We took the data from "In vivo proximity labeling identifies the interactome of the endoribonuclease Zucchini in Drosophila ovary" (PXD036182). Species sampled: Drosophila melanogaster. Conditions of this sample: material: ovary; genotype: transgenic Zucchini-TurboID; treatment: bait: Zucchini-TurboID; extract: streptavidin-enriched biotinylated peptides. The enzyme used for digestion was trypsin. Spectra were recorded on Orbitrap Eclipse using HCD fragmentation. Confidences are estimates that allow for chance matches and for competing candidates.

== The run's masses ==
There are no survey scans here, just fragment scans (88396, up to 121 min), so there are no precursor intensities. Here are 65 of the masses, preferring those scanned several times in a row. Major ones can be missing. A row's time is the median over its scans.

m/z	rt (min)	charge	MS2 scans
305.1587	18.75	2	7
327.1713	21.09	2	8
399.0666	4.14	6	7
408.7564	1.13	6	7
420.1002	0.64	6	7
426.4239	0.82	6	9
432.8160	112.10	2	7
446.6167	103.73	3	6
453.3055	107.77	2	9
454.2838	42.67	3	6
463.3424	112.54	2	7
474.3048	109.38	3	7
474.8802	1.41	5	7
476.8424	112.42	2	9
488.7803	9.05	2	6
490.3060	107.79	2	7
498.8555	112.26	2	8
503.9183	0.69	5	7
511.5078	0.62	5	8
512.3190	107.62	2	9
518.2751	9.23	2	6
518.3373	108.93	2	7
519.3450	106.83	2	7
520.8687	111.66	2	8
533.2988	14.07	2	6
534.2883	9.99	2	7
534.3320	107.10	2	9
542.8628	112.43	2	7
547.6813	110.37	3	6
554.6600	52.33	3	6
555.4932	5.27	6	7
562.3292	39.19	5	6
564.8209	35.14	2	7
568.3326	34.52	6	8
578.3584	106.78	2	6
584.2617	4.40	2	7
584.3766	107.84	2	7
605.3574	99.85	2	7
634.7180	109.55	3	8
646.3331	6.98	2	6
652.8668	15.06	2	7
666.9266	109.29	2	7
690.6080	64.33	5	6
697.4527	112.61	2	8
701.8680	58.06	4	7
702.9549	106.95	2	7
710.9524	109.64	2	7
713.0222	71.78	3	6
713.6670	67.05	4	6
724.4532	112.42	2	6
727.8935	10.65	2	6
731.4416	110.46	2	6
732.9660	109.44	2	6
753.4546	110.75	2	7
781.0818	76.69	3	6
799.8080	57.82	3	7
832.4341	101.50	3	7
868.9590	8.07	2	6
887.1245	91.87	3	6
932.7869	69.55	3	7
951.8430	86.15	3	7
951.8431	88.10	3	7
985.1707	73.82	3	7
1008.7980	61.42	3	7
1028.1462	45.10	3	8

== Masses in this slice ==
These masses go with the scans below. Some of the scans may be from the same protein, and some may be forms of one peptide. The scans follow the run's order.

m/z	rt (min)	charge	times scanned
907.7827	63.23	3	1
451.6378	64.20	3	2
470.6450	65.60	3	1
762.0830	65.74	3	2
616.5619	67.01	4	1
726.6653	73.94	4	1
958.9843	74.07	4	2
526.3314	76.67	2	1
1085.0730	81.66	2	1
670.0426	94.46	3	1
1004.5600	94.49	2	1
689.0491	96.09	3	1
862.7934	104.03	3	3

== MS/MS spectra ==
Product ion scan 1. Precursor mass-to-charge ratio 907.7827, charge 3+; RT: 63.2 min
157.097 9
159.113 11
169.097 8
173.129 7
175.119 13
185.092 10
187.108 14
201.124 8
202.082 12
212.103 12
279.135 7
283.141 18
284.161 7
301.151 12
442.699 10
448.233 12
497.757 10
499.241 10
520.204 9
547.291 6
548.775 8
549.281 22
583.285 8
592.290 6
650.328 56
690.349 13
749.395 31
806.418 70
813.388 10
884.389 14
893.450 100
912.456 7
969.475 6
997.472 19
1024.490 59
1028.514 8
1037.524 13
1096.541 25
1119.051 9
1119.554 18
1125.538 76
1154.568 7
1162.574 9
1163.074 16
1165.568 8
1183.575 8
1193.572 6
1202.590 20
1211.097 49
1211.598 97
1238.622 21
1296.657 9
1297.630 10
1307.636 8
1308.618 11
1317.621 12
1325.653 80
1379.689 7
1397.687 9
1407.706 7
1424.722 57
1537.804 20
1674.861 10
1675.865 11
Candidates, best first:
  VSNPSYGDLNHLVSLTMSGVTTC(cam)LR (near certain, 99%)
Protein: Tubulin beta-3 chain (betaTub60D, P08841)
Ions assigned: y8 at 893.450; y22++ M+1 at 1211.598; y12 at 1325.653; y10 at 1125.538; y7 at 806.418; y9 at 1024.490; y13 at 1424.722; y5 at 650.328; y22++ at 1211.097; y6 at 749.395; y4 at 549.281; y11 at 1238.622; y14 at 1537.804; y22-NH3++ at 1202.590; b3-H2O at 283.141; y20++ M+1 at 1119.554; y21++ M+1 at 1163.074; b2 at 187.108; y19++ at 1037.524; y1 at 175.119; b3 at 301.151; y3 at 448.233; int(NP) at 212.103; int(SN) at 202.082; y15 M+1 at 1675.865; a2 at 159.113; y12-NH3 at 1308.618; y15 at 1674.861; int(PS) at 185.092; int(PSYGD) at 520.204; int(GV) at 157.097; y21++ at 1162.574; y20++ at 1119.051; int(SL) at 201.124; y12-H2O at 1307.636; y19-H2O++ at 1028.514; b2-H2O at 169.097; y13-NH3 at 1407.706; int(SL-CO) at 173.129

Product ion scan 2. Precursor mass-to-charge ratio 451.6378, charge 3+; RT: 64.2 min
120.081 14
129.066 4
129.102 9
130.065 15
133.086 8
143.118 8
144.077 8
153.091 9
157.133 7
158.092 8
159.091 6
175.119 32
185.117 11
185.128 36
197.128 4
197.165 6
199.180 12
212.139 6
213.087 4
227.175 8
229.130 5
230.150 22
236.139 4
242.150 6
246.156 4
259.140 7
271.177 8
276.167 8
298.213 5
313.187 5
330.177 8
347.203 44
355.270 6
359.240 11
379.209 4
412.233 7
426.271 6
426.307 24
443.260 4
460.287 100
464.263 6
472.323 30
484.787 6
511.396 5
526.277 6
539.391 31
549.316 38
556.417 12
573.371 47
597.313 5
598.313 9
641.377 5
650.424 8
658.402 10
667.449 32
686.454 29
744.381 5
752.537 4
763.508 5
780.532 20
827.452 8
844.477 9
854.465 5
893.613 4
Candidates, best first:
  KLIALQLLLATR (near certain, 99%)
Protein: Ectopic P granules protein 5 homolog (Epg5, Q9VE34)
Ions assigned: y4 at 460.287; y5 at 573.371; y3 at 347.203; int(IA) at 185.128; b6 at 667.449; y1 at 175.119; b5 at 539.391; y6 at 686.454; b4 at 426.307; b7 at 780.532; int(LI-CO) at 199.180; y1-NH3 at 158.092; b6-NH3 at 650.424; int(LI) at 227.175; y3-NH3 at 330.177; y2 at 276.167; y2-NH3 at 259.140; int(IA-CO) at 157.133; int(IALQ) at 426.271; int(LQ) at 242.150; b3 at 355.270; b7-NH3 at 763.508; a5 at 511.396; int(LIA) at 298.213; int(ALQ) at 313.187; a7 at 752.537; y4-NH3 at 443.260; b8 at 893.613
Further peaks fit a co-eluting peptide: VTPDVVFAFGFR, charge 3, m/z 452.24; its peaks: y3 at 379.209; y4 at 526.277; y5 at 597.313; y6 at 744.381

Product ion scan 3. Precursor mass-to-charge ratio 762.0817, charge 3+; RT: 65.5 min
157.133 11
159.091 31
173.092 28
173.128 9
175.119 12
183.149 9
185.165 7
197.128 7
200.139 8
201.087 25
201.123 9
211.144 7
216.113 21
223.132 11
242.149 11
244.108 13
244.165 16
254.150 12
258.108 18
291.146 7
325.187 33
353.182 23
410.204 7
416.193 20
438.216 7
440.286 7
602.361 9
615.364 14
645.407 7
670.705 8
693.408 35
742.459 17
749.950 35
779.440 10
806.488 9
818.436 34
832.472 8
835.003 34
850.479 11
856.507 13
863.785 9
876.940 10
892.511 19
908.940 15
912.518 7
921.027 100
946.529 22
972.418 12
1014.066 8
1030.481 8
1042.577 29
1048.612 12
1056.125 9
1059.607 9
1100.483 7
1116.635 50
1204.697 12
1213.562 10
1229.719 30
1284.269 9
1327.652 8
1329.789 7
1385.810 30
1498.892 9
Candidates, best first:
  AEGWGDGLLGVIGLKSEVITNR (near certain, 99%)
Protein: Ectopic P granules protein 5 homolog (Epg5, Q9VE34)
Ions assigned: y18++ at 921.027; y10 at 1116.635; y13++ at 693.408; y14++ at 749.950; y7 at 818.436; y16++ at 835.003; imm W at 159.091; y13 at 1385.810; y11 at 1229.719; y20++ at 1042.577; a2 at 173.092; b2 at 201.087; y8 at 946.529; int(GW-CO) at 216.113; y17++ at 892.511; b3 at 258.108; y11++ at 615.364; int(GW) at 244.108; y1 at 175.119; y9 at 1059.607; y14 at 1498.892; y5 at 602.361; y15++ at 806.488; y19++ at 1014.066; y18-NH3++ at 912.518

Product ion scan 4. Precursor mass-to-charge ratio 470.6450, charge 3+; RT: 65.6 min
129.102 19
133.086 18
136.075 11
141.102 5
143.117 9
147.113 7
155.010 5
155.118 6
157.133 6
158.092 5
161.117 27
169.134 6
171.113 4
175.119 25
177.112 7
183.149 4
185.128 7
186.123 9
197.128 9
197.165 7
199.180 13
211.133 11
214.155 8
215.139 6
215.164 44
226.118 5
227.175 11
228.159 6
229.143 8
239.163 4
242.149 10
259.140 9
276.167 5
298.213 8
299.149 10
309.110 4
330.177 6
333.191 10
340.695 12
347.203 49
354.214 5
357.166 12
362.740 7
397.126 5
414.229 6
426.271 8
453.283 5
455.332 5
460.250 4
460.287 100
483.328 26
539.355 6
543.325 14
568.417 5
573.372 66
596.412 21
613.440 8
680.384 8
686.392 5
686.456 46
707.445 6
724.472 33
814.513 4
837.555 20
Candidates, best first:
  (cam)-KLIALQLLLATR (toss-up, 45%)
  K(cam)LIALQLLLATR (long shot, 25%)
  other (long shot, 30%)
Protein: Ectopic P granules protein 5 homolog (Epg5, Q9VE34), if the peptide is right
Ions assigned under the best match: y4 at 460.287; y5 at 573.372; y3 at 347.203; y6 at 686.456; b6 at 724.472; b4 at 483.328; y1 at 175.119; b5 at 596.412; b7 at 837.555; int(LI-CO) at 199.180; int(LI) at 227.175; int(LQ) at 242.149; y2-NH3 at 259.140; b1 at 186.123; int(LQ-CO) at 214.155; int(IALQ) at 426.271; int(LIA) at 298.213; int(IA) at 185.128; b6++ at 362.740; int(IA-CO) at 157.133; b6-NH3 at 707.445; y3-NH3 at 330.177; y2 at 276.167; b2-H2O++ at 141.102; a4 at 455.332; y1-NH3 at 158.092; a5 at 568.417; y7 at 814.513

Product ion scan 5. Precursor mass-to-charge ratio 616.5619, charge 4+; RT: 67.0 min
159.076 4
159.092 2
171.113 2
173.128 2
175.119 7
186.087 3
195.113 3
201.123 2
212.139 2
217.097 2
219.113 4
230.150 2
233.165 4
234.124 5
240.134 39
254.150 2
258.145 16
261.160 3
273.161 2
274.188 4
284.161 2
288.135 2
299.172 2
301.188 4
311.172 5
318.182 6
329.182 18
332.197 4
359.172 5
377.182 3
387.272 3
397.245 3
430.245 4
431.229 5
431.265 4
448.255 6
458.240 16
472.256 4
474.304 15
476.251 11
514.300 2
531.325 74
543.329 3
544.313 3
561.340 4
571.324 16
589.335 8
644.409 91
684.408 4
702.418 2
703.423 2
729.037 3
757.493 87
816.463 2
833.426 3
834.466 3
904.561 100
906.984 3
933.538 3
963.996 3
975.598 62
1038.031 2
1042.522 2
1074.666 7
Candidates, best first:
  NFQFDFLRPQHSLFQYFTK (toss-up, 60%)
  other (toss-up, 40%)
Protein: Splicing factor 3A subunit 1 (Sf3a1, Q9VEP9), if the peptide is right
Ions assigned: a2 at 234.124; y6 at 833.426; y15++ at 963.996; y2-H2O at 230.150
Further peaks fit a co-eluting peptide: GTVAFIIGSLVR, charge 2, m/z 616.87; its peaks: b2 at 159.076; y1 at 175.119; b3 at 258.145; y2 at 274.188; b4 at 329.182; y3 at 387.272; y4 at 474.304; b5 at 476.251; y5 at 531.325; b6 at 589.335; y6 at 644.409; b7 at 702.418; y7 at 757.493; y8 at 904.561; y9 at 975.598; y10 at 1074.666

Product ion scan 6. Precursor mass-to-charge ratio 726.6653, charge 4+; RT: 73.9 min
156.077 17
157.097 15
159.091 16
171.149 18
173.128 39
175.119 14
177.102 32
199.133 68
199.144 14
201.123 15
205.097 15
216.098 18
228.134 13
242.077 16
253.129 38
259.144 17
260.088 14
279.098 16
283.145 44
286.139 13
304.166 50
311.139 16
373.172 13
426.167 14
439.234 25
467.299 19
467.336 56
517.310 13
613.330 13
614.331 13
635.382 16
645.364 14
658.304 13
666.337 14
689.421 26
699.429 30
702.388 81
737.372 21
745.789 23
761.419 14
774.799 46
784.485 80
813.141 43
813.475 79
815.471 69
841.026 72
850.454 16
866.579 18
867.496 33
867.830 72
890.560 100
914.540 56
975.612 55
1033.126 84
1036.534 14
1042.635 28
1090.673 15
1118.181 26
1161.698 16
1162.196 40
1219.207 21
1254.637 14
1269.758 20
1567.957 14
Candidates, best first:
  VGFYDSGLDGIVLGIKNIKVLGQTAGLR (near certain, 99%)
Protein: RNA polymerase I subunit F (Polr1F, Q9VM72)
Ions assigned: y17++ at 890.560; y20++ at 1033.126; y7 at 702.388; y15++ at 784.485; y24+++ M+1 at 813.475; y16++ at 841.026; y25+++ M+1 at 867.830; y8 at 815.471; y9 at 914.540; y19++ at 975.612; b3 at 304.166; y23+++ at 774.799; int(FY-CO) at 283.145; y24+++ at 813.141; y23++ M+1 at 1162.196; y25+++ at 867.496; int(GF-CO) at 177.102; y13++ at 699.429; y10 at 1042.635; y22++ at 1118.181; y22+++ at 745.789; y24++ at 1219.207; y12 at 1269.758; int(FY) at 311.139; y12++ at 635.382; y23++ at 1161.698; int(DSG-H2O) at 242.077; int(YD) at 279.098; b2 at 157.097; int(GF) at 205.097; y15 at 1567.957; int(FYD) at 426.167; y6 at 645.364; y1 at 175.119; int(DSG) at 260.088; int(DSGL) at 373.172; int(NI) at 228.134; y5 at 517.310; int(GLD) at 286.139

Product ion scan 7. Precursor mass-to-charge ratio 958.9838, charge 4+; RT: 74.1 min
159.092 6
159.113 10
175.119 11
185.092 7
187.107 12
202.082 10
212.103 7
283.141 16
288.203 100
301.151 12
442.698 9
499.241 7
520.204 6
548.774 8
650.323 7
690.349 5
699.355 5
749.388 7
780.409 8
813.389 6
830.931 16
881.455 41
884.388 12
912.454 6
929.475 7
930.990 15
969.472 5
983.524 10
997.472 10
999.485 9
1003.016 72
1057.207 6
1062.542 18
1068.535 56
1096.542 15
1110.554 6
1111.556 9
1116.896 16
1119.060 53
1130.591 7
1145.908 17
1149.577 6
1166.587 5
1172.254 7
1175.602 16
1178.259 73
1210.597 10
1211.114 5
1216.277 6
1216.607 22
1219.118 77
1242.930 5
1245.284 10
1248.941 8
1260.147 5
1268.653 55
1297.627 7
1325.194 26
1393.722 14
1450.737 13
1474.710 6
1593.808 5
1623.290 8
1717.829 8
Compared with scan 1, the neutral mass is about 1111.58 Da heavier. The peaks in common include scan 1's b2, b3 and y1.
Candidates, best first:
  VSNPSYGDLNHLVSLTMSGVTTC(cam)LRFPGQLNADLR (near certain, 99%)
Protein: Tubulin beta-3 chain (betaTub60D, P08841)
Ions assigned: y2 at 288.203; y22++ at 1219.118; y32+++ at 1178.259; y18++ at 1003.016; y19++ at 1068.535; y23++ at 1268.653; y20++ at 1119.060; y15++ at 881.455; y24++ at 1325.194; y33+++ M+1 at 1216.607; y29+++ at 1062.542; y31+++ at 1145.908; y30+++ at 1116.896; y21++ at 1175.602; y14++ at 830.931; b3-H2O at 283.141; y16++ at 930.990; y25++ at 1393.722; y26++ at 1450.737; b3 at 301.151; b2 at 187.107; y1 at 175.119; y9 at 983.524; a2 at 159.113; y34+++ at 1245.284; int(SN) at 202.082; y22-NH3++ at 1210.597; y13++ at 780.409; int(NP) at 212.103; y10 at 1130.591; int(PS) at 185.092; y33++++ at 912.454; int(PSYGD) at 520.204; y33+++ at 1216.277; y20-NH3++ at 1110.554; y21-H2O++ at 1166.587; y23-NH3++ at 1260.147

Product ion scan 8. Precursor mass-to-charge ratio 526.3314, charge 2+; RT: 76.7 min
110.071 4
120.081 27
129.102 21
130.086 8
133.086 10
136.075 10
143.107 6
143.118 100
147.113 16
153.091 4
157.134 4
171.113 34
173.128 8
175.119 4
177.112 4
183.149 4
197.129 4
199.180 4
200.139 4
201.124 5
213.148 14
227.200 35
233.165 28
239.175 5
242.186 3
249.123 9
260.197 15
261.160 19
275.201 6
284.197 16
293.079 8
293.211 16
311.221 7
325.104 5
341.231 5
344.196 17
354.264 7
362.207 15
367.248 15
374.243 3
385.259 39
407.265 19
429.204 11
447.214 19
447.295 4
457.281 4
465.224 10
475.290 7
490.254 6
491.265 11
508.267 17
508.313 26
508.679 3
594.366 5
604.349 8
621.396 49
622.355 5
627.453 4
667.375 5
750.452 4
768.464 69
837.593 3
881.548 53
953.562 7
Candidates, best first:
  GILFLTFIK (near certain, 99%)
Protein: RE26090p (CG15111, Q8IGV0)
Ions assigned: a2 at 143.118; y6 at 768.464; y7 at 881.548; y5 at 621.396; b2 at 171.113; int(LF-CO) at 233.165; imm F at 120.081; y4 at 508.313; y1-H2O at 129.102; y3 at 407.265; int(LF) at 261.160; int(FLT-H2O) at 344.196; y1 at 147.113; b3 at 284.197; y2 at 260.197; int(FLT) at 362.207; int(TF) at 249.123; y1-NH3 at 130.086; int(LFLT) at 475.290; y6-H2O at 750.452; int(ILF) at 374.243; y2-H2O at 242.186

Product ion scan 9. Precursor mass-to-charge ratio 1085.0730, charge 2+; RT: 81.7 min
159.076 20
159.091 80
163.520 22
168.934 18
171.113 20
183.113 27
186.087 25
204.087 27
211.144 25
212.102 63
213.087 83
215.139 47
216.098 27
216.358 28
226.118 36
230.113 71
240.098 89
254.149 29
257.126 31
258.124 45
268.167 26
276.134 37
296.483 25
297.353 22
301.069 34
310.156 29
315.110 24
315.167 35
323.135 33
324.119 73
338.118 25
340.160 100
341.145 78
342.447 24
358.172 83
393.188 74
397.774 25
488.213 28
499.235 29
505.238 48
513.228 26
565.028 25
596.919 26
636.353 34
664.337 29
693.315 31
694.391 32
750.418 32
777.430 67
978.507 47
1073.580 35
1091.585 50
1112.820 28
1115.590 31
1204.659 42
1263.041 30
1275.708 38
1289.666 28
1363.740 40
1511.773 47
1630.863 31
Candidates, best first:
  QQTVSLASYLGSSMEGKIIR selected as M+1 (toss-up, 55%)
  other (toss-up, 45%)
Protein: Aldehyde oxidase 1 (AOX1, Q9VF53), if the peptide is right
Ions assigned: b3-H2O at 340.160; b2-NH3 at 240.098; b3 at 358.172; b3-NH3 at 341.145; b10 at 1091.585; y14 at 1511.773; b9 at 978.507; int(EGK) at 315.167; b10-H2O at 1073.580; b2 at 257.126

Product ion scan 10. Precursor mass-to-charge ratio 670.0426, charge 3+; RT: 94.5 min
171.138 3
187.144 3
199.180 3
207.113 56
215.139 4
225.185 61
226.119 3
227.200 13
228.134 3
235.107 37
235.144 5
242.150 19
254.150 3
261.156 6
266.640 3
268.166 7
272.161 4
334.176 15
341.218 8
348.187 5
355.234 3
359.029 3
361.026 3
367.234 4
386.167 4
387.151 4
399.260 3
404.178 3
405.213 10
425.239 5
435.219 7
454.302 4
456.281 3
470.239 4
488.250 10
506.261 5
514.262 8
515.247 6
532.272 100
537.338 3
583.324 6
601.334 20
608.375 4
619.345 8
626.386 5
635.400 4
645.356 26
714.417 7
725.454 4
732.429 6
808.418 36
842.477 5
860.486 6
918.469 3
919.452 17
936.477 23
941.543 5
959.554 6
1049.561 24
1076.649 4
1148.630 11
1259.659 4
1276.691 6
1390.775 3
Candidates, best first:
  SFVATIIQVLQYLPSSNK (near certain, 99%)
Protein: Ectopic P granules protein 5 homolog (Epg5, Q9VE34)
Ions assigned: y5 at 532.272; a2 at 207.113; b2 at 235.107; y7 at 808.418; y6 at 645.356; y9 at 1049.561; y8 at 936.477; b6-H2O at 601.334; int(IQ) at 242.150; y8-NH3 at 919.452; b3 at 334.176; y10 at 1148.630; b4 at 405.213; b5-H2O at 488.250; b6 at 619.345; int(IQV) at 341.218; y5-H2O at 514.262; y4 at 435.219; b7-H2O at 714.417; b9 at 959.554; y11 at 1276.691; y5-NH3 at 515.247; b7 at 732.429; b8 at 860.486; y2 at 261.156; b9-H2O at 941.543; b5 at 506.261; b8-H2O at 842.477; y3 at 348.187; int(TI) at 215.139; y11-NH3 at 1259.659; int(IIQV) at 454.302; int(VAT) at 272.161; int(PSSN) at 386.167; y8-H2O at 918.469; y5++ at 266.640; int(TI-CO) at 187.144; int(VAT-H2O) at 254.150; int(IIQ) at 355.234; int(TIIQ) at 456.281; int(QV) at 228.134; int(ATII) at 399.260

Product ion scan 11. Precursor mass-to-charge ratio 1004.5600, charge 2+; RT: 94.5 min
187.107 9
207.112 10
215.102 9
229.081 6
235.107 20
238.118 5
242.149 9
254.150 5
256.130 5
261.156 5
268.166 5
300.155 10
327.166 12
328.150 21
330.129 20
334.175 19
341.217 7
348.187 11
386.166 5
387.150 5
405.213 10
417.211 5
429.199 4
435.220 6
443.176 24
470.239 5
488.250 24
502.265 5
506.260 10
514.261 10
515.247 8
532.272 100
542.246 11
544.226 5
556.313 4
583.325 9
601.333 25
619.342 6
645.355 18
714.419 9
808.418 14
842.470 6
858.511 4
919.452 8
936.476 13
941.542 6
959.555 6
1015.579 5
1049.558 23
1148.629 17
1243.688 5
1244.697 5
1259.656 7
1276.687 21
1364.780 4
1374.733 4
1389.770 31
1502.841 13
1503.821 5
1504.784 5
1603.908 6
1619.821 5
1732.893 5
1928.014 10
Same neutral mass as scan 10, at another charge and at about the same time. Recurring here: scan 10's y4, y5, y6, y7, y8, y9, y10 and y11.
Candidates, best first:
  SFVATIIQVLQYLPSSNK (near certain, 99%)
Protein: Ectopic P granules protein 5 homolog (Epg5, Q9VE34)
Ions assigned: y5 at 532.272; y12 at 1389.770; b6-H2O at 601.333; b5-H2O at 488.250; y9 at 1049.558; y11 at 1276.687; b2 at 235.107; b3 at 334.175; y6 at 645.355; y10 at 1148.629; y7 at 808.418; y13 at 1502.841; y8 at 936.476; y3 at 348.187; y5-H2O at 514.261; b5 at 506.260; a2 at 207.112; b4 at 405.213; int(IQ) at 242.149; b7-H2O at 714.419; y8-NH3 at 919.452; y5-NH3 at 515.247; y11-NH3 at 1259.656; int(IQV) at 341.217; b9-H2O at 941.542; y4 at 435.220; b9 at 959.555; y14 at 1603.908; b6 at 619.342; b8-H2O at 842.470; y4-H2O at 417.211; int(QYLP) at 502.265; y2 at 261.156; int(PSSN) at 386.166

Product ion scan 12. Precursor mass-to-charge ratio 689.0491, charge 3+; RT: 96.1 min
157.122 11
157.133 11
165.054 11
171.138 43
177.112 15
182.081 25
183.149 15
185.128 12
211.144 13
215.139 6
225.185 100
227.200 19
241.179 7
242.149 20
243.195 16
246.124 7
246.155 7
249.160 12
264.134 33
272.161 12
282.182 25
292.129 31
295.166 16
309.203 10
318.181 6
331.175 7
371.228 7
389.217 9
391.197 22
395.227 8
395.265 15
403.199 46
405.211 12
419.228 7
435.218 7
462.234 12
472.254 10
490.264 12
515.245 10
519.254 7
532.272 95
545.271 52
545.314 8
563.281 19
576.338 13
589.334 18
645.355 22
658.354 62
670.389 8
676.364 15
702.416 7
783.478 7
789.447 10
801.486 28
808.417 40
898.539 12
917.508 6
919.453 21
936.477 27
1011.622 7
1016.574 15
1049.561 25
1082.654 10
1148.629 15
Compared with scan 10, the neutral mass is about 57.02 Da heavier. The peaks in common include scan 10's y4, y5, y6, y7, y8, y9 and y10. Moved by the same mass: scan 10's b2 to 292.129, b3 to 391.197, b4 to 462.234, b5 to 563.281, b6 to 676.364.
Candidates, best first:
  (cam)-SFVATIIQVLQYLPSSNK (likely, 70%)
  other (long shot, 30%)
Protein: Ectopic P granules protein 5 homolog (Epg5, Q9VE34), if the peptide is right
Ions assigned: y5 at 532.272; b6-H2O at 658.354; b5-H2O at 545.271; y7 at 808.417; a2 at 264.134; b2 at 292.129; y8 at 936.477; y9 at 1049.561; b3 at 391.197; y6 at 645.355; y8-NH3 at 919.453; int(IQ) at 242.149; b5 at 563.281; b6 at 676.364; b9 at 1016.574; y10 at 1148.629; int(LP-CO) at 183.149; int(LP) at 211.144; b4 at 462.234; int(LQY) at 405.211; int(VAT) at 272.161; y5-NH3 at 515.245; b7 at 789.447; y4 at 435.218; int(FVAT) at 419.228; int(TI) at 215.139; b8 at 917.508; int(FVA) at 318.181

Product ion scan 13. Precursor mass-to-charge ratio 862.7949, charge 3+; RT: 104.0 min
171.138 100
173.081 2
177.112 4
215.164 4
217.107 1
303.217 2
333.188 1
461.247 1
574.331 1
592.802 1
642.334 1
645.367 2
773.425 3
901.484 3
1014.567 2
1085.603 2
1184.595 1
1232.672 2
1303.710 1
Candidates, best first:
  ATGEPAIC(cam)LSIAVAFALQQALQSAR (very likely, 90%)
Protein: Aldehyde oxidase 1 (AOX1, Q9VF53)
Ions assigned: y8 at 901.484; y7 at 773.425; y9 at 1014.567; y6 at 645.367; y11 at 1232.672; y10 at 1085.603; y4 at 461.247; y3 at 333.188; y5 at 574.331; b12 at 1184.595; y12 at 1303.710

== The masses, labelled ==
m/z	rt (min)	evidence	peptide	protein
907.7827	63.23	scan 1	VSNPSYGDLNHLVSLTMSGVTTC(cam)LR	betaTub60D
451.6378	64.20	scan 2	KLIALQLLLATR	Epg5
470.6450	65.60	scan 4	(cam)-KLIALQLLLATR (only a guess)	Epg5, if the peptide is right
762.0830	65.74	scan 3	AEGWGDGLLGVIGLKSEVITNR	Epg5
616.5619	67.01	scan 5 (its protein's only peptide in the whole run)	NFQFDFLRPQHSLFQYFTK (uncertain)	Sf3a1, if the peptide is right (rests on one peptide)
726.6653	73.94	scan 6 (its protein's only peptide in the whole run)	VGFYDSGLDGIVLGIKNIKVLGQTAGLR	Polr1F (rests on one peptide)
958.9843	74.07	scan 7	VSNPSYGDLNHLVSLTMSGVTTC(cam)LRFPGQLNADLR	betaTub60D
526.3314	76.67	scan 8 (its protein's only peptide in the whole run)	GILFLTFIK	RE26090p (Q8IGV0) (rests on one peptide)
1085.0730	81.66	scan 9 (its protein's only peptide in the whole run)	QQTVSLASYLGSSMEGKIIR selected as M+1 (uncertain)	AOX1, if the peptide is right (rests on one peptide)
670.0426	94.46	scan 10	SFVATIIQVLQYLPSSNK	Epg5
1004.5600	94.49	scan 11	SFVATIIQVLQYLPSSNK	Epg5
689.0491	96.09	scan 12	(cam)-SFVATIIQVLQYLPSSNK (uncertain)	Epg5, if the peptide is right
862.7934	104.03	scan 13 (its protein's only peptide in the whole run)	ATGEPAIC(cam)LSIAVAFALQQALQSAR	AOX1 (rests on one peptide)

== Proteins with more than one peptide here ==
- Scans 1 and 7: 2 peptides of Tubulin beta-3 chain (betaTub60D, P08841). These scans cover residues 223-257 of its 454 residues.
- Scans 2, 3, 10 and 11: 3 peptides of Ectopic P granules protein 5 homolog (Epg5, Q9VE34). These scans cover residues 359-370, 1876-1893 and 2331-2352 of its 2455 residues. Scans 4 and 12 may belong here too.